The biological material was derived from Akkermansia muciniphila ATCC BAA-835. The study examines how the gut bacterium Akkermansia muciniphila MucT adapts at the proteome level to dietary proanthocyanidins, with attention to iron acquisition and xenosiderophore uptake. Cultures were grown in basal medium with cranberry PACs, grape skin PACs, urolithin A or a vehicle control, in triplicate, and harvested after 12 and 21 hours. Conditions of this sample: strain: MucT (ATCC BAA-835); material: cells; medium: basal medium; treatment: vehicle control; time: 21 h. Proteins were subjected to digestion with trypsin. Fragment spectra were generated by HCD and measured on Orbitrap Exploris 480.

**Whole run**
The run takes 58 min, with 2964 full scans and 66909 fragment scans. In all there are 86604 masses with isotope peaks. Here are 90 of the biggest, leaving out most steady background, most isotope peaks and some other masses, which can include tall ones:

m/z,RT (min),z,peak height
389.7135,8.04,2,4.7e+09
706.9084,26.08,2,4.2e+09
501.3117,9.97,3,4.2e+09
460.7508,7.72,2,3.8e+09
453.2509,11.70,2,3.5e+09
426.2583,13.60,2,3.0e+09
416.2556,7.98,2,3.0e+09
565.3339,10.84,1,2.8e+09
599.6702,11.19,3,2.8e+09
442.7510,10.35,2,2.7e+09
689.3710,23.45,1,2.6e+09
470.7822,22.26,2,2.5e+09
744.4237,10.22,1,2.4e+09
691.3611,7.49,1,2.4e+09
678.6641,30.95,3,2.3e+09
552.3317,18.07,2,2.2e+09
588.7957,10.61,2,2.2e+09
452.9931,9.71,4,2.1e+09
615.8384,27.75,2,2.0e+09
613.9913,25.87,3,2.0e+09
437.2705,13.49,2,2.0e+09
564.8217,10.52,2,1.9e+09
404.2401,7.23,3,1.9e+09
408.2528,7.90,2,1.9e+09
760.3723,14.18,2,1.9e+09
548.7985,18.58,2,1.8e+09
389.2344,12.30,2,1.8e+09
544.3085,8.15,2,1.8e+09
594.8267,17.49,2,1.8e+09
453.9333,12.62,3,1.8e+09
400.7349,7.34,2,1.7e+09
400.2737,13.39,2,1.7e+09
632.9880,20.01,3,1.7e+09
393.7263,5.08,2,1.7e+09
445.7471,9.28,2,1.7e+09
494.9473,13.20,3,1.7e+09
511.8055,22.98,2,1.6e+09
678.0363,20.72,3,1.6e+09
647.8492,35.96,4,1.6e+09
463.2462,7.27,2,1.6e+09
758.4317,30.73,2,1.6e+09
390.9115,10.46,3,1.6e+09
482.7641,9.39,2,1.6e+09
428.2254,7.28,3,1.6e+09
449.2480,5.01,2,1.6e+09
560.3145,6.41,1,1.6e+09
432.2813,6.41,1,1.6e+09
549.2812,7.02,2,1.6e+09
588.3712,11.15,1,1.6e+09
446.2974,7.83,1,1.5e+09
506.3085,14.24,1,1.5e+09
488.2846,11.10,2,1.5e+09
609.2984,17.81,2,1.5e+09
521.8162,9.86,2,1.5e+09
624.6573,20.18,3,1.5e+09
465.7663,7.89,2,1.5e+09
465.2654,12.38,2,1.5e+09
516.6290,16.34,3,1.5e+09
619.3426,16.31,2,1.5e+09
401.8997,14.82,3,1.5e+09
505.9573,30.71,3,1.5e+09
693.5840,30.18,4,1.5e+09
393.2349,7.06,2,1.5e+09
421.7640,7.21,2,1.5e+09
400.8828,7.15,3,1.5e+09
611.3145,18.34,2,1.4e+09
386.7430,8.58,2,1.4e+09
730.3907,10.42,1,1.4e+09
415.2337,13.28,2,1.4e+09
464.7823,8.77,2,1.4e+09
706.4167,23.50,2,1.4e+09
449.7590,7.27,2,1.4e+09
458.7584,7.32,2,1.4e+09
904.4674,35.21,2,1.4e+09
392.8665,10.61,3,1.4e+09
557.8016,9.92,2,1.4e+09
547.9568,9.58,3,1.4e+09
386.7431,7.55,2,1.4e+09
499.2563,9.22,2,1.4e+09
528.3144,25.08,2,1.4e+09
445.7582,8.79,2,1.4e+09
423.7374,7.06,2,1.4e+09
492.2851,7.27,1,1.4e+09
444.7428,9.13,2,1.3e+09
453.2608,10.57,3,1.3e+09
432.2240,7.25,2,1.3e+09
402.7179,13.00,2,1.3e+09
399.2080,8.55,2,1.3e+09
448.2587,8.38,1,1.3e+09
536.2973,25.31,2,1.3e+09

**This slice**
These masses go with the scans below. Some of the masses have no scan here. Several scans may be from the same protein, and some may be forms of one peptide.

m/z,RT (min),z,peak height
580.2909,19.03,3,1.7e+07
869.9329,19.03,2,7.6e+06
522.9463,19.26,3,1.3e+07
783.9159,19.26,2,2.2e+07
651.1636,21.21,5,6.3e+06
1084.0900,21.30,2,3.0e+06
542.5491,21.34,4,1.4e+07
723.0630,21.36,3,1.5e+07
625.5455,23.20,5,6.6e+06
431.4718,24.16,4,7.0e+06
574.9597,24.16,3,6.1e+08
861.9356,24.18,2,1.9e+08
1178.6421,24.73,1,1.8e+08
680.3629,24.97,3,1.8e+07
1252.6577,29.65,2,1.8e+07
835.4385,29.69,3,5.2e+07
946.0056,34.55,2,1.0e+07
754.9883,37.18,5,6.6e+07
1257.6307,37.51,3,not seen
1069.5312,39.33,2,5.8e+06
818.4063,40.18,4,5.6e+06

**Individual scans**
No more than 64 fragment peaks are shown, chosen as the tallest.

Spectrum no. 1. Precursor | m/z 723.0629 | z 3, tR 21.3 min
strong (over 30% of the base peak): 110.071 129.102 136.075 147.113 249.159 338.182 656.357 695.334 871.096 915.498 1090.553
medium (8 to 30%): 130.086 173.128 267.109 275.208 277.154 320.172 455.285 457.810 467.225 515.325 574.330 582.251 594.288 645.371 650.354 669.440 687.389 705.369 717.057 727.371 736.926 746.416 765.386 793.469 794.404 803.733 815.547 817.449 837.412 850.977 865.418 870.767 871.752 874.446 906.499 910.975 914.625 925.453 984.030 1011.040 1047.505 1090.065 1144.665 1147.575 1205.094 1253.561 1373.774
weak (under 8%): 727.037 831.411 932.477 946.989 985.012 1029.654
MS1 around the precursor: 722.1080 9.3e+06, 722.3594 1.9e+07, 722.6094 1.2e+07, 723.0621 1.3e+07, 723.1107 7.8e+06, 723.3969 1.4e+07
Assignment: SLHEDIVTQDDVSIRIAKK, 99%
From: Transcriptional regulator, DeoR family (Amuc_0468, B2UNT6)
Peaks accounted for:
mz,ion
147.113,y1
275.208,y2
815.547,y7
914.625,y8
457.810,y8++
1029.654,y9
515.325,y9++
1144.665,y10
1373.774,y12
687.389,y12++
736.926,y13++
793.469,y14++
850.977,y15++
915.498,y16++
984.030,y17++
656.357,y17+++
338.182,b3
467.225,b4
582.251,b5
695.334,b6
794.404,b7
1253.561,b11
946.989,b17++
1011.040,b18++
129.102,y1-H2O
130.086,y1-NH3
906.499,y16-H2O++
320.172,b3-H2O
173.128,a2
717.057,parent-H2O+++
267.109,internal HE
110.071,immonium H
Likely interfering peptide: LYTTDNPNVLRMEYKDDATAGNGAKK/4 at m/z 722.11, with b2 277.154, y6 574.330, y7 645.371, y8 746.416, y9 817.449, y10 932.477, y11 1047.505

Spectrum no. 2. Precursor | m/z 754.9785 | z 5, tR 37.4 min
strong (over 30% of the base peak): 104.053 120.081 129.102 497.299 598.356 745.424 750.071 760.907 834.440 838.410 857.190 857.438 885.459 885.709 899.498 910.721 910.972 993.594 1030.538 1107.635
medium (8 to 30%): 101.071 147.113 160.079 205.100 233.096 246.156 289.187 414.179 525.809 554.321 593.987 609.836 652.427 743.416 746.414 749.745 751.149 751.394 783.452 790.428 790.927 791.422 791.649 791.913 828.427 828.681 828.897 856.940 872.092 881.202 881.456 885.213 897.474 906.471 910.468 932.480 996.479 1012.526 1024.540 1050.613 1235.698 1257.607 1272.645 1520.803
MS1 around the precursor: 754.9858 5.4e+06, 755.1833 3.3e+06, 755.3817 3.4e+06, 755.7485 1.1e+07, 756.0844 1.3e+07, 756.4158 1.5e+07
Assignment: AAGSLSIDMVVLTPDCYSPKHGAGYKNMLQSEFIK, 60%
From: Transcriptional regulator, DeoR family (Amuc_0468, B2UNT6), if the peptide is right
Peaks accounted for:
mz,ion
147.113,y1
751.394,y6
838.410,y22+++
872.092,y23+++
129.102,y1-H2O
101.071,immonium Q
104.053,immonium M
120.081,immonium F
Likely interfering peptide: KLDAAVFPGMQGGPLMHIIAAK/3 at m/z 755.75, with y3 289.187, b6 598.356, b7 745.424, y7 783.452, b9 899.498, y9 993.594, b10 1030.538, y10 1050.613, y11 1107.635, y12 1235.698, b13 1272.645, y15 1520.803

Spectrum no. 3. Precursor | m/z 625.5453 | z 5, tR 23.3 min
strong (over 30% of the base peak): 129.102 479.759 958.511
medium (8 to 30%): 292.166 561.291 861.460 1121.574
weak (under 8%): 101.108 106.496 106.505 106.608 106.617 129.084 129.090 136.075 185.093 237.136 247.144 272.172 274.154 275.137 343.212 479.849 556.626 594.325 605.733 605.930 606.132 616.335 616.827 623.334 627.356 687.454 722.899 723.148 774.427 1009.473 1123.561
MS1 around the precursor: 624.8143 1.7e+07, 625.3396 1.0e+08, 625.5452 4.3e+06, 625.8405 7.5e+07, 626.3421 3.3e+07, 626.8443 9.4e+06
Assignment: VHGGALALTHKSLHEDIVTQDDVSIRIAK, 60%
From: Transcriptional regulator, DeoR family (Amuc_0468, B2UNT6), if the peptide is right
Peaks accounted for:
mz,ion
687.454,y6
623.334,y11++
605.733,y28^5
237.136,b2
129.102,y1-H2O
101.108,immonium K
605.930,y28^5 isotope
606.132,y28^5 2nd isotope
Likely interfering peptide: KYPSFGNLAPR/2 at m/z 625.34, with y2 272.172, b2 292.166, y6 627.356, y7 774.427, y8 861.460, y9 958.511, y10 1121.574

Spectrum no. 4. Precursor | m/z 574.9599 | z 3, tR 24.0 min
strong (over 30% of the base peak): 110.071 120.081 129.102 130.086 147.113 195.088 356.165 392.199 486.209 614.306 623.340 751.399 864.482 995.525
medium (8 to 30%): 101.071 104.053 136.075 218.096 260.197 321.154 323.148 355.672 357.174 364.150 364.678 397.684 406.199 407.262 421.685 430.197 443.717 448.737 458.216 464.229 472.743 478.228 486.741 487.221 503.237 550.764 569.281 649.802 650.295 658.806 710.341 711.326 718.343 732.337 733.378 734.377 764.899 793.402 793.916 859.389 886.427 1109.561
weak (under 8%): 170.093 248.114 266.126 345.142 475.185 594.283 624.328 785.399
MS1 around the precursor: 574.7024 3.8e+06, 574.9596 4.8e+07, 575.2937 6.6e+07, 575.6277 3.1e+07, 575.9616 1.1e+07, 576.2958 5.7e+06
Assignment: HGAGYKNMLQSEFIK, 99%
From: Transcriptional regulator, DeoR family (Amuc_0468, B2UNT6)
Peaks accounted for:
mz,ion
147.113,y1
260.197,y2
407.262,y3
623.340,y5
751.399,y6
864.482,y7
995.525,y8
1109.561,y9
764.899,y13++
793.402,y14++
195.088,b2
266.126,b3
323.148,b4
486.209,b5
614.306,b6
364.678,b7++
859.389,b8
430.197,b8++
486.741,b9++
550.764,b10++
594.283,b11++
658.806,b12++
732.337,b13++
129.102,y1-H2O
130.086,y1-NH3
733.378,y6-H2O
734.377,y6-NH3
248.114,b3-H2O
710.341,b7-H2O
711.326,b7-NH3
355.672,b7-H2O++
356.165,b7-NH3++
421.685,b8-NH3++
478.228,b9-NH3++
649.802,b12-H2O++
650.295,b12-NH3++
458.216,a5
569.281,parent-NH3+++
345.142,internal QSE
364.150,internal SEF
101.071,immonium Q
104.053,immonium M
110.071,immonium H
120.081,immonium F
136.075,immonium Y

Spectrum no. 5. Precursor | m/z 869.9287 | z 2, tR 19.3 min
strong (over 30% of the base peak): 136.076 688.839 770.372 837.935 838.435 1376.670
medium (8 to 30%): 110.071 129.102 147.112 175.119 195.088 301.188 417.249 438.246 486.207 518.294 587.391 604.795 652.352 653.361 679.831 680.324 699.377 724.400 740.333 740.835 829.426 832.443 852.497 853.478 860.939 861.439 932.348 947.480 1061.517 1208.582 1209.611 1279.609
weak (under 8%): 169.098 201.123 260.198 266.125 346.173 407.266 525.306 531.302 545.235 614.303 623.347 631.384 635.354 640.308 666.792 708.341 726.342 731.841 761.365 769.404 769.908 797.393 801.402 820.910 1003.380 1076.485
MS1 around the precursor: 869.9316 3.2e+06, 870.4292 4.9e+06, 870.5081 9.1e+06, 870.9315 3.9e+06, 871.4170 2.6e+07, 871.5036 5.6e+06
Against scan 4, this peptide measures about 15.98 Da heavier. The peaks in common include that scan's b2, b3, b5, b6, y1, y2, y3 and y5. Moved by the same mass, divided by the ion's charge: scan 4's b12++ to 666.792, b13++ to 740.333, y14++ to 801.402.
Assignment: HGAGYKNM(ox)LQSEFIK, 90%
From: Transcriptional regulator, DeoR family (Amuc_0468, B2UNT6)
Peaks accounted for:
mz,ion
147.112,y1
260.198,y2
407.266,y3
623.347,y5
801.402,y14++
195.088,b2
266.125,b3
486.207,b5
614.303,b6
666.792,b12++
740.333,b13++
129.102,y1-H2O
518.294,y4-H2O
769.404,y14-CH4SO++
837.935,parent-CH4SO++
860.939,parent-H2O++
110.071,immonium H
136.076,immonium Y
740.835,b13++ isotope
769.908,y14-CH4SO++ isotope
838.435,parent-CH4SO++ isotope
Likely interfering peptide: VTYPAFNDGSHIHGPK/2 at m/z 870.43, with b2 201.123, y3 301.188, y4 438.246, y8 832.443, y10 1061.517, y11 1208.582, y12 1279.609, y13 1376.670

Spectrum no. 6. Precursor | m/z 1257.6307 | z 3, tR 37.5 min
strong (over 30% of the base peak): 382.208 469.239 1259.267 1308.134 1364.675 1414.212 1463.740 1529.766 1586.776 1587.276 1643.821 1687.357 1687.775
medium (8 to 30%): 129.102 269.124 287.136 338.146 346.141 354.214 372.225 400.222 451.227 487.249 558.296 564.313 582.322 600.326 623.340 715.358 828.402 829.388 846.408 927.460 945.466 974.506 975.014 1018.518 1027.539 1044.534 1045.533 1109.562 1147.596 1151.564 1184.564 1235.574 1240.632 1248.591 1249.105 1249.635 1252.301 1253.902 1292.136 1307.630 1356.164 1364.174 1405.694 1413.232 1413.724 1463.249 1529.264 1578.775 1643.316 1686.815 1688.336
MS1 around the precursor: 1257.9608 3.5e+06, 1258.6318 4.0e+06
Assignment: AAGSLSIDMVVLTPDCYSPKHGAGYKNMLQSEFIK, 90%
From: Transcriptional regulator, DeoR family (Amuc_0468, B2UNT6)
Peaks accounted for:
mz,ion
623.340,y5
1109.562,y9
974.506,y17++
1307.630,y23++
1364.174,y24++
1413.724,y25++
1463.249,y26++
287.136,b4
400.222,b5
487.249,b6
600.326,b7
715.358,b8
846.408,b9
945.466,b10
1044.534,b11
129.102,y1-H2O
1248.591,y22-NH3++
269.124,b4-H2O
382.208,b5-H2O
469.239,b6-H2O
582.322,b7-H2O
828.402,b9-H2O
927.460,b10-H2O
372.225,a5
346.141,internal DMV
975.014,y17++ isotope
1045.533,b11 isotope

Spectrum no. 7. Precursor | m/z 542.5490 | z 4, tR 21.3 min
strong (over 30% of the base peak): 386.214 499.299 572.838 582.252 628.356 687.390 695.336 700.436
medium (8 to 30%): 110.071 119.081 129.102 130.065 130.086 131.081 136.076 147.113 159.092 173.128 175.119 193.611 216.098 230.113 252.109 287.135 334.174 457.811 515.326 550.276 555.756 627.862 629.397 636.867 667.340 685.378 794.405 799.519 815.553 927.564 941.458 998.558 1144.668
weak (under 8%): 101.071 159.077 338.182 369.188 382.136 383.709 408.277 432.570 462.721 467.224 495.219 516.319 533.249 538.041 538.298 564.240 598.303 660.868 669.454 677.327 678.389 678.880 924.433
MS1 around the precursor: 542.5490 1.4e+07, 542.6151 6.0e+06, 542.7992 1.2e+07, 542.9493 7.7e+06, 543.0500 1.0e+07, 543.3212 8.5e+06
Same neutral mass as scan 1, in a different charge state and at about the same time. The peaks in common include scan 1's b6, b7, y1, y7, y8++, y9++, y10 and y12++.
Assignment: SLHEDIVTQDDVSIRIAKK, 99%
From: Transcriptional regulator, DeoR family (Amuc_0468, B2UNT6)
Peaks accounted for:
mz,ion
147.113,y1
815.553,y7
408.277,y7++
457.811,y8++
515.326,y9++
1144.668,y10
572.838,y10++
636.867,y11++
687.390,y12++
338.182,b3
467.224,b4
582.252,b5
695.336,b6
794.405,b7
129.102,y1-H2O
130.086,y1-NH3
627.862,y11-H2O++
628.356,y11-NH3++
678.389,y12-H2O++
678.880,y12-NH3++
564.240,b5-H2O
677.327,b6-H2O
173.128,a2
667.340,a6
538.041,parent-H2O++++
230.113,internal TQ
382.136,internal HED
495.219,internal LHED
101.071,immonium Q
110.071,immonium H
Likely interfering peptide: NHKGLYNNWIPNR/3 at m/z 542.62, with y1 175.119, b2 252.109, y3 386.214, y4 499.299, y5 685.378, b8 941.458

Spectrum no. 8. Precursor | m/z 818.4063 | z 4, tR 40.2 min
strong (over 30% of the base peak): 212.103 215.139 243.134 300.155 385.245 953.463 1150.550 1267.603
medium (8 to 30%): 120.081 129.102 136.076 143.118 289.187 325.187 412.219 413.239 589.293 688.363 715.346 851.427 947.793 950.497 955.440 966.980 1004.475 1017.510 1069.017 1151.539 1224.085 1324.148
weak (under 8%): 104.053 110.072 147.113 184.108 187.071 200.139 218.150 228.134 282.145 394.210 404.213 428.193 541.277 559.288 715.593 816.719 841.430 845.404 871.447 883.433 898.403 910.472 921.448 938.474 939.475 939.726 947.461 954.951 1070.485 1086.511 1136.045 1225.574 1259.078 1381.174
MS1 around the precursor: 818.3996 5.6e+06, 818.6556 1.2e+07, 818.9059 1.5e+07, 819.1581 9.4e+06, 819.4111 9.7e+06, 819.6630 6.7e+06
Assignment: LEGIPNLSFYCTGGHFDREALVYVGQDAAK, 99%
From: Transcriptional regulator, DeoR family (Amuc_0468, B2UNT6)
Peaks accounted for:
mz,ion
147.113,y1
218.150,y2
289.187,y3
404.213,y4
589.293,y6
688.363,y7
851.427,y8
950.497,y9
841.430,y15++
938.474,y17++
966.980,y18++
1017.510,y19++
1069.017,y20++
1150.550,y21++
1224.085,y22++
1267.603,y23++
845.404,y23+++
1324.148,y24++
1381.174,y25++
953.463,y26+++
243.134,b2
300.155,b3
413.239,b4
1004.475,b18++
129.102,y1-H2O
200.139,y2-H2O
559.288,y11-NH3++
1259.078,y23-NH3++
282.145,b3-H2O
215.139,a2
385.245,a4
184.108,internal PN-CO
187.071,internal EG
212.103,internal PN
228.134,internal NL
325.187,internal IPN
412.219,internal PNLS
110.072,immonium H
120.081,immonium F
136.076,immonium Y

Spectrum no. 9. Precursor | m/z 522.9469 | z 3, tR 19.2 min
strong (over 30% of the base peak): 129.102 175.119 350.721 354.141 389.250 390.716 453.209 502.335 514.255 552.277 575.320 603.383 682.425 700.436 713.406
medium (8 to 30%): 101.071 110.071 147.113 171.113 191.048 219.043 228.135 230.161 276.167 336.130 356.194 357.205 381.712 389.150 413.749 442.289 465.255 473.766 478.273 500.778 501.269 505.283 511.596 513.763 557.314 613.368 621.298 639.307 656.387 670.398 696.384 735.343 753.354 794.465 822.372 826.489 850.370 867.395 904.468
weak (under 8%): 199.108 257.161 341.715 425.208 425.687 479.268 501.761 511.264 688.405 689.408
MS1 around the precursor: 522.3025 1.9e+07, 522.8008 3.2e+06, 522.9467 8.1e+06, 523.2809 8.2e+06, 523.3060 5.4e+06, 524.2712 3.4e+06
Assignment: DTHVVSNNPTLLTR, 99%
From: Transcriptional regulator, DeoR family (Amuc_0468, B2UNT6)
Peaks accounted for:
mz,ion
175.119,y1
276.167,y2
389.250,y3
502.335,y4
603.383,y5
700.436,y6
350.721,y6++
354.141,b3
453.209,b4
552.277,b5
639.307,b6
753.354,b7
867.395,b8
682.425,y6-H2O
341.715,y6-H2O++
336.130,b3-H2O
621.298,b6-H2O
735.343,b7-H2O
850.370,b8-NH3
425.687,b8-NH3++
171.113,internal PT-CO
199.108,internal PT
110.071,immonium H

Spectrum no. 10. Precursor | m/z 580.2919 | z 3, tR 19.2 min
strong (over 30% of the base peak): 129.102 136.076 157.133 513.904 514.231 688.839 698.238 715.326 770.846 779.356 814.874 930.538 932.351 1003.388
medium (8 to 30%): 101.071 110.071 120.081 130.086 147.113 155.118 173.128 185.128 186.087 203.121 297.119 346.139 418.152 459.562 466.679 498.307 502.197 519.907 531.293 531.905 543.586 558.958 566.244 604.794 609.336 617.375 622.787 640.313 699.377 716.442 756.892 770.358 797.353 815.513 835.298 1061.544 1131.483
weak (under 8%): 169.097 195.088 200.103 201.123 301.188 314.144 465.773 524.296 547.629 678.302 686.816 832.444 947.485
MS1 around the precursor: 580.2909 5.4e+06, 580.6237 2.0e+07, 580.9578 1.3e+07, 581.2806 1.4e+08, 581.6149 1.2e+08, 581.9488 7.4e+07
Assignment: HGAGYKNM(ox)LQSEFIK, 60%
From: Transcriptional regulator, DeoR family (Amuc_0468, B2UNT6), if the peptide is right
Peaks accounted for:
mz,ion
147.113,y1
195.088,b2
129.102,y1-H2O
130.086,y1-NH3
558.958,parent-CH4SO+++
101.071,immonium Q
110.071,immonium H
120.081,immonium F
136.076,immonium Y

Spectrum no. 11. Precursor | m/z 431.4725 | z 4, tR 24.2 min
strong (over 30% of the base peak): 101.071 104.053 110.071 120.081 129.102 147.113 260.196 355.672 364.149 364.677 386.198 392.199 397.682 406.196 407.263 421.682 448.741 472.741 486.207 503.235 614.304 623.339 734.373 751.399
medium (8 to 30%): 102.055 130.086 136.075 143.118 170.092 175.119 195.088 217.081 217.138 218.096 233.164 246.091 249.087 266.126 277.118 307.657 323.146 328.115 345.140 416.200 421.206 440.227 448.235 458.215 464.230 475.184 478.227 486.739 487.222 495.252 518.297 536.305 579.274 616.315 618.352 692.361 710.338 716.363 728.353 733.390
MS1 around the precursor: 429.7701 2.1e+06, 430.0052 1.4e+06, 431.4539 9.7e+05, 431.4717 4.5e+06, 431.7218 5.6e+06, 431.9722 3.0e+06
Same neutral mass as scan 4, in a different charge state and at about the same time. Shared peaks include scan 4's b6, b7++, b9++, y1, y2, y3, y5 and y6.
Assignment: HGAGYKNMLQSEFIK, 99%
From: Transcriptional regulator, DeoR family (Amuc_0468, B2UNT6)
Peaks accounted for:
mz,ion
147.113,y1
260.196,y2
407.263,y3
536.305,y4
623.339,y5
751.399,y6
195.088,b2
266.126,b3
323.146,b4
486.207,b5
614.304,b6
307.657,b6++
728.353,b7
364.677,b7++
486.739,b9++
129.102,y1-H2O
130.086,y1-NH3
518.297,y4-H2O
733.390,y6-H2O
734.373,y6-NH3
692.361,y11-NH3++
710.338,b7-H2O
355.672,b7-H2O++
421.682,b8-NH3++
478.227,b9-NH3++
458.215,a5
217.081,internal SE
218.096,internal NM-CO
246.091,internal NM
277.118,internal EF
345.140,internal QSE
364.149,internal SEF
101.071,immonium Q
102.055,immonium E
104.053,immonium M
110.071,immonium H
120.081,immonium F
136.075,immonium Y

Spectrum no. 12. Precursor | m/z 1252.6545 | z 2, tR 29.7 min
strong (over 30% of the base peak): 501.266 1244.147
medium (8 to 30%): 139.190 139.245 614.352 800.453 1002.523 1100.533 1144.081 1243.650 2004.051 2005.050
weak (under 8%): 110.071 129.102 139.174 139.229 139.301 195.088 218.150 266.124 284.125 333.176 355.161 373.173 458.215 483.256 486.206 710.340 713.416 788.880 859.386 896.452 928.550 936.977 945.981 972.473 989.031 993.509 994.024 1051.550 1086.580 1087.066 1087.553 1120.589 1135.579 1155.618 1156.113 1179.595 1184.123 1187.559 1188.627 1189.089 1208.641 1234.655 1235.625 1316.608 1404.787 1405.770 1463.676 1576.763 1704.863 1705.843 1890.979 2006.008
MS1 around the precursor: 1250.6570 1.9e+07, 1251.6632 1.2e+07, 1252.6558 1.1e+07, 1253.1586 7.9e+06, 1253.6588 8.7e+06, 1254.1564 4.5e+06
Against scan 11, this peptide measures about 781.43 Da heavier. The peaks in common include scan 11's b2, b3 and b5. Shifted by that mass: scan 11's y1 to 928.550 (y9 here), y5 to 1404.787 (y13 here).
Assignment: HGAGYKNMLQSEFIKSVIPADAK, 99%
From: Transcriptional regulator, DeoR family (Amuc_0468, B2UNT6)
Peaks accounted for:
mz,ion
218.150,y2
333.176,y3
501.266,y5
614.352,y6
713.416,y7
800.453,y8
928.550,y9
1404.787,y13
1155.618,y21++
1184.123,y22++
195.088,b2
266.124,b3
486.206,b5
859.386,b8
972.473,b9
1100.533,b10
1187.559,b11
1316.608,b12
1463.676,b13
1576.763,b14
788.880,b14++
1704.863,b15
896.452,b16++
1890.979,b17
945.981,b17++
2004.051,b18
1002.523,b18++
1086.580,b20++
1144.081,b21++
1179.595,b22++
129.102,y1-H2O
483.256,y5-H2O
710.340,b7-H2O
936.977,b17-H2O++
993.509,b18-H2O++
994.024,b18-NH3++
1135.579,b21-NH3++
458.215,a5
1243.650,parent-H2O++
1244.147,parent-NH3++
284.125,internal PAD
355.161,internal PADA
110.071,immonium H
1156.113,y21++ isotope
2005.050,b18 isotope

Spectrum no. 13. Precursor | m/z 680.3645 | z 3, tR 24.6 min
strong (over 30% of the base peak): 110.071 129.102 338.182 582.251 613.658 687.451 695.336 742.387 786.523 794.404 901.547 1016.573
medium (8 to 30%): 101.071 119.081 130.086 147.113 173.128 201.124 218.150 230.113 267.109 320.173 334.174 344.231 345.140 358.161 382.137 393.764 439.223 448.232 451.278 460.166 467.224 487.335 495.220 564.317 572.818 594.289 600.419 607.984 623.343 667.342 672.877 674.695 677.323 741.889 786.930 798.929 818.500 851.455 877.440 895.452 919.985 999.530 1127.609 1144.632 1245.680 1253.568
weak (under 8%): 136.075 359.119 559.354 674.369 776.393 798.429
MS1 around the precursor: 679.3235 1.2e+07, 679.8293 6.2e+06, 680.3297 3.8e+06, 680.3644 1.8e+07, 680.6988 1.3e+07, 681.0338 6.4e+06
Compared with scan 1, this peptide measures about 128.10 Da lighter. The peaks in common include scan 1's b3, b4, b5, b6, b7, b11 and y1. Moved by the same mass, divided by the ion's charge: scan 1's y7 to 687.451 (y6 here), y8 to 786.523 (y7 here), y8++ to 393.764 (y7++ here), y9 to 901.547 (y8 here), y9++ to 451.278 (y8++ here).
Assignment: SLHEDIVTQDDVSIRIAK, 99%
From: Transcriptional regulator, DeoR family (Amuc_0468, B2UNT6)
Peaks accounted for:
mz,ion
147.113,y1
218.150,y2
487.335,y4
600.419,y5
687.451,y6
344.231,y6++
786.523,y7
393.764,y7++
901.547,y8
451.278,y8++
1016.573,y9
1144.632,y10
572.818,y10++
1245.680,y11
623.343,y11++
672.877,y12++
786.930,y14++
851.455,y15++
919.985,y16++
613.658,y16+++
201.124,b2
338.182,b3
467.224,b4
582.251,b5
695.336,b6
794.404,b7
895.452,b8
448.232,b8++
1253.568,b11
129.102,y1-H2O
130.086,y1-NH3
1127.609,y10-NH3
320.173,b3-H2O
677.323,b6-H2O
776.393,b7-H2O
877.440,b8-H2O
439.223,b8-H2O++
173.128,a2
667.342,a6
230.113,internal TQ
267.109,internal HE
345.140,internal TQD
358.161,internal EDI
359.119,internal QDD
382.137,internal HED
460.166,internal TQDD
495.220,internal LHED
101.071,immonium Q
110.071,immonium H

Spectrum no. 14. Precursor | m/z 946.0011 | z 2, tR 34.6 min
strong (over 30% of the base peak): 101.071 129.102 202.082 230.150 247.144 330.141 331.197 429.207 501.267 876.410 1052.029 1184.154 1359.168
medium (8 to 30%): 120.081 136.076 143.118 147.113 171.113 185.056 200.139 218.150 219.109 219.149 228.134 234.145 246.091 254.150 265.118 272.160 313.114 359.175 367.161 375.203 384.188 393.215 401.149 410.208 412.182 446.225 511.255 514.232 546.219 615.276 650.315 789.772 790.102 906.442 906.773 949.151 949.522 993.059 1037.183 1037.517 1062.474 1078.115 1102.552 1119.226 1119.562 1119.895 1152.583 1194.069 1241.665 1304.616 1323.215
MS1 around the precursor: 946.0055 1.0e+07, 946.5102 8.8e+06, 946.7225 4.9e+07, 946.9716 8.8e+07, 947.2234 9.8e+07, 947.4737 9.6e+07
Relative to scan 12, the neutral mass is about 613.31 Da lighter. Shared peaks include that scan's y2 and y5. Moved by the same mass: scan 12's b9 to 359.175 (b3 here).
Assignment: NMLQSEFIKSVIPADAK, 90%
From: Transcriptional regulator, DeoR family (Amuc_0468, B2UNT6)
Peaks accounted for:
mz,ion
147.113,y1
218.150,y2
501.267,y5
246.091,b2
359.175,b3
129.102,y1-H2O
200.139,y2-H2O
101.071,immonium Q
120.081,immonium F
Likely interfering peptide: SNQVFVYTKPGMDITPTVMKELNKDAPEGFDPSK/4 at m/z 946.72, with b2 202.082, y2 234.145, b3 330.141, y3 331.197, b4 429.207, y4 446.225, y6 650.315, y8 876.410, y10 1062.474, y12 1304.616

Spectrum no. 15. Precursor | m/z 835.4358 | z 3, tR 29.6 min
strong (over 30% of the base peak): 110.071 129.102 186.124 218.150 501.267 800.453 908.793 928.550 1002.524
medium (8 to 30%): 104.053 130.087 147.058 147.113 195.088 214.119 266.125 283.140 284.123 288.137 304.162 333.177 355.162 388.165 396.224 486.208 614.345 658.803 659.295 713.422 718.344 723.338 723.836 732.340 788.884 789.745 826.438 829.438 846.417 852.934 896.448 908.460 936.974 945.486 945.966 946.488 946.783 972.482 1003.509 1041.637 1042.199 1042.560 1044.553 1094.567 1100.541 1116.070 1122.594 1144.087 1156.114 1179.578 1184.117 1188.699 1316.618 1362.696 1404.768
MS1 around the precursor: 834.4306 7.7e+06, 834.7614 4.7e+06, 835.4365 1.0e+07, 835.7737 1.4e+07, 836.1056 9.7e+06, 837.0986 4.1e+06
The same neutral mass as scan 12, in a different charge state and at about the same time. Recurring here: that scan's y3, y5, y6, y7, y8, y9, y13 and y22++.
Assignment: HGAGYKNMLQSEFIKSVIPADAK, 99%
From: Transcriptional regulator, DeoR family (Amuc_0468, B2UNT6)
Peaks accounted for:
mz,ion
147.113,y1
218.150,y2
333.177,y3
501.267,y5
614.345,y6
713.422,y7
800.453,y8
928.550,y9
1041.637,y10
1188.699,y11
1404.768,y13
1184.117,y22++
195.088,b2
266.125,b3
486.208,b5
972.482,b9
1100.541,b10
1316.618,b12
658.803,b12++
732.340,b13++
788.884,b14++
852.934,b15++
896.448,b16++
945.966,b17++
1002.524,b18++
1144.087,b21++
1179.578,b22++
129.102,y1-H2O
130.087,y1-NH3
723.338,b13-H2O++
723.836,b13-NH3++
936.974,b17-H2O++
829.438,parent-H2O+++
284.123,internal PAD
355.162,internal PADA
104.053,immonium M
110.071,immonium H

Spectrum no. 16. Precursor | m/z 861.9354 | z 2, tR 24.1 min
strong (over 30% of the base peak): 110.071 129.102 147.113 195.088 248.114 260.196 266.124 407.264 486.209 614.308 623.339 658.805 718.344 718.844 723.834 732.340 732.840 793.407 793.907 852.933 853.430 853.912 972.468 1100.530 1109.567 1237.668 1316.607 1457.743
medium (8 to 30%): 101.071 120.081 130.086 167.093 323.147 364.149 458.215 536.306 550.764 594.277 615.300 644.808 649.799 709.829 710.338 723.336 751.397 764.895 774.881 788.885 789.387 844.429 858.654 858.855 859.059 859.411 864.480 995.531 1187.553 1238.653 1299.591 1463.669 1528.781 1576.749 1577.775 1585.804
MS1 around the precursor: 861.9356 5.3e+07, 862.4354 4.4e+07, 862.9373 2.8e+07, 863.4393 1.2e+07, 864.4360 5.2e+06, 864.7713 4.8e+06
The same neutral mass as scan 4, in a different charge state and at about the same time. Shared peaks include scan 4's y3, y5, y6, y7, y8, y9, y13++ and y14++.
Assignment: HGAGYKNMLQSEFIK, 99%
From: Transcriptional regulator, DeoR family (Amuc_0468, B2UNT6)
Peaks accounted for:
mz,ion
147.113,y1
260.196,y2
407.264,y3
536.306,y4
623.339,y5
751.397,y6
864.480,y7
995.531,y8
1109.567,y9
1237.668,y10
1457.743,y12
1528.781,y13
764.895,y13++
1585.804,y14
793.407,y14++
195.088,b2
266.124,b3
323.147,b4
486.209,b5
614.308,b6
972.468,b9
1100.530,b10
550.764,b10++
1187.553,b11
594.277,b11++
1316.607,b12
658.805,b12++
1463.669,b13
732.340,b13++
1576.749,b14
788.885,b14++
129.102,y1-H2O
130.086,y1-NH3
248.114,b3-H2O
710.338,b7-H2O
1299.591,b12-NH3
649.799,b12-H2O++
723.336,b13-H2O++
723.834,b13-NH3++
167.093,a2
458.215,a5
852.933,parent-H2O++
853.430,parent-NH3++
364.149,internal SEF
101.071,immonium Q
110.071,immonium H
120.081,immonium F
732.840,b13++ isotope
789.387,b14++ isotope
793.907,y14++ isotope

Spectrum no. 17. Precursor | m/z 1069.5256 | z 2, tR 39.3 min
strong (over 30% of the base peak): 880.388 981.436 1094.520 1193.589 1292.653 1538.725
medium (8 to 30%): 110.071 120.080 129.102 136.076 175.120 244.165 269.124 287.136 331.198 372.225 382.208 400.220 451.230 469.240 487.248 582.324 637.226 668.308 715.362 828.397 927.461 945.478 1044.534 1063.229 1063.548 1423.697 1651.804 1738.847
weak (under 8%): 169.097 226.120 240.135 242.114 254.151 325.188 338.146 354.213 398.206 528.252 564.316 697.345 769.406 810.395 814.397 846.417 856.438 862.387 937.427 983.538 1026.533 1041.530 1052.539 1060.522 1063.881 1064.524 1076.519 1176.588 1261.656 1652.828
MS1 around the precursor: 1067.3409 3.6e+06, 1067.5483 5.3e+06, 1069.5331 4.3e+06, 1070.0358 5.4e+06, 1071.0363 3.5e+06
Against scan 6, this peptide measures about 1632.83 Da lighter. Shared peaks include scan 6's b4, b5, b6, b8, b10 and b11.
Assignment: AAGSLSIDMVVLTPDC(pam)YSPK, 75%
From: Transcriptional regulator, DeoR family (Amuc_0468, B2UNT6), if the peptide is right
Peaks accounted for:
mz,ion
244.165,y2
331.198,y3
668.308,y5
880.388,y7
981.436,y8
1094.520,y9
1193.589,y10
1292.653,y11
1423.697,y12
1538.725,y13
1651.804,y14
1738.847,y15
287.136,b4
400.220,b5
487.248,b6
715.362,b8
945.478,b10
1044.534,b11
129.102,y1-H2O
1076.519,y9-H2O
269.124,b4-H2O
382.208,b5-H2O
469.240,b6-H2O
582.324,b7-H2O
697.345,b8-H2O
828.397,b9-H2O
927.461,b10-H2O
1026.533,b11-H2O
372.225,a5
1060.522,parent-H2O++
637.226,internal PDC(pam)YS
136.076,immonium Y

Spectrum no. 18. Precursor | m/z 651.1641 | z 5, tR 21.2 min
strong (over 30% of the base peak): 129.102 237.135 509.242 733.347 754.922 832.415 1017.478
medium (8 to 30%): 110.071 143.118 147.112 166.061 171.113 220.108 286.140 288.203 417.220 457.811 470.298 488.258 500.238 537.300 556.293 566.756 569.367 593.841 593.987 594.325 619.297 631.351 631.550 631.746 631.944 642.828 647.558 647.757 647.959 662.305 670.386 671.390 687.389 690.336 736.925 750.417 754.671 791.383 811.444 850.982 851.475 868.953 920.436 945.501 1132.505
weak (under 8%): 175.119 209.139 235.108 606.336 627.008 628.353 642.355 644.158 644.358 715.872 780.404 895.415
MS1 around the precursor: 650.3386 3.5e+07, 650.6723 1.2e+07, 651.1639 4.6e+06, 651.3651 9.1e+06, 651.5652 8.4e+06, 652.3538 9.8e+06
Against scan 7, the neutral mass is about 1084.62 Da heavier. Shared peaks include that scan's y1, y8++ and y12++.
Assignment: VHGGALALTHKSLHEDIVTQDDVSIRIAKK, 90%
From: Transcriptional regulator, DeoR family (Amuc_0468, B2UNT6)
Peaks accounted for:
mz,ion
147.112,y1
457.811,y8++
687.389,y12++
736.925,y13++
850.982,y15++
811.444,y21+++
631.351,y29^5
237.135,b2
606.336,b7
556.293,b16+++
593.987,b17+++
627.008,b18+++
129.102,y1-H2O
628.353,y11-NH3++
209.139,a2
647.558,parent-H2O^5
647.757,parent-NH3^5
110.071,immonium H
594.325,b17+++ isotope
631.550,y29^5 isotope
631.746,y29^5 2nd isotope
631.944,y29^5 3rd isotope
647.959,parent-NH3^5 isotope
Likely interfering peptide: GIDPETAMAGANR/2 at m/z 651.81, with b2 171.113, y1 175.119, b3 286.140, y4 417.220, y5 488.258, y6 619.297, y7 690.336, y8 791.383, y10 1017.478, y11 1132.505

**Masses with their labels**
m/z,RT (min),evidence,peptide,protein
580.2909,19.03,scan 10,HGAGYKNM(ox)LQSEFIK (uncertain),"Transcriptional regulator, DeoR family (B2UNT6), if the peptide is right"
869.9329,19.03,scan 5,HGAGYKNM(ox)LQSEFIK,"Transcriptional regulator, DeoR family (B2UNT6)"
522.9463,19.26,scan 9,DTHVVSNNPTLLTR,"Transcriptional regulator, DeoR family (B2UNT6)"
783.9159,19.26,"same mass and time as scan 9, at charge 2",DTHVVSNNPTLLTR,"Transcriptional regulator, DeoR family (B2UNT6)"
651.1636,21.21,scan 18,VHGGALALTHKSLHEDIVTQDDVSIRIAKK,"Transcriptional regulator, DeoR family (B2UNT6)"
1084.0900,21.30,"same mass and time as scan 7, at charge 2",SLHEDIVTQDDVSIRIAKK,"Transcriptional regulator, DeoR family (B2UNT6)"
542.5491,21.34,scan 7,SLHEDIVTQDDVSIRIAKK,"Transcriptional regulator, DeoR family (B2UNT6)"
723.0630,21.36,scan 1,SLHEDIVTQDDVSIRIAKK,"Transcriptional regulator, DeoR family (B2UNT6)"
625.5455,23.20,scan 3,VHGGALALTHKSLHEDIVTQDDVSIRIAK (uncertain),"Transcriptional regulator, DeoR family (B2UNT6), if the peptide is right"
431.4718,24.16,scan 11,HGAGYKNMLQSEFIK,"Transcriptional regulator, DeoR family (B2UNT6)"
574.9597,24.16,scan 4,HGAGYKNMLQSEFIK,"Transcriptional regulator, DeoR family (B2UNT6)"
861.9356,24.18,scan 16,HGAGYKNMLQSEFIK,"Transcriptional regulator, DeoR family (B2UNT6)"
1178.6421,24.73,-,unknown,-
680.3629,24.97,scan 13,SLHEDIVTQDDVSIRIAK,"Transcriptional regulator, DeoR family (B2UNT6)"
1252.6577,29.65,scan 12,HGAGYKNMLQSEFIKSVIPADAK,"Transcriptional regulator, DeoR family (B2UNT6)"
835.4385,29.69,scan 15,HGAGYKNMLQSEFIKSVIPADAK,"Transcriptional regulator, DeoR family (B2UNT6)"
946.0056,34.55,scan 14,NMLQSEFIKSVIPADAK,"Transcriptional regulator, DeoR family (B2UNT6)"
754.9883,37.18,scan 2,AAGSLSIDMVVLTPDCYSPKHGAGYKNMLQSEFIK (uncertain),"Transcriptional regulator, DeoR family (B2UNT6), if the peptide is right"
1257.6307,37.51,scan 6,AAGSLSIDMVVLTPDCYSPKHGAGYKNMLQSEFIK,"Transcriptional regulator, DeoR family (B2UNT6)"
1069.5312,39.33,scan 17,AAGSLSIDMVVLTPDC(pam)YSPK (uncertain),"Transcriptional regulator, DeoR family (B2UNT6), if the peptide is right"
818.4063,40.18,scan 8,LEGIPNLSFYCTGGHFDREALVYVGQDAAK,"Transcriptional regulator, DeoR family (B2UNT6)"

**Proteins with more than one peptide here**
- Scans 1, 4, 5, 6, 7, 8, 9, 11, 12, 13, 14, 15, 16 and 18: 9 peptides of Transcriptional regulator, DeoR family (Amuc_0468, B2UNT6). These scans cover residues 53-82 and 112-198 of its 249 residues. Scans 2, 3, 10 and 17 may belong here too.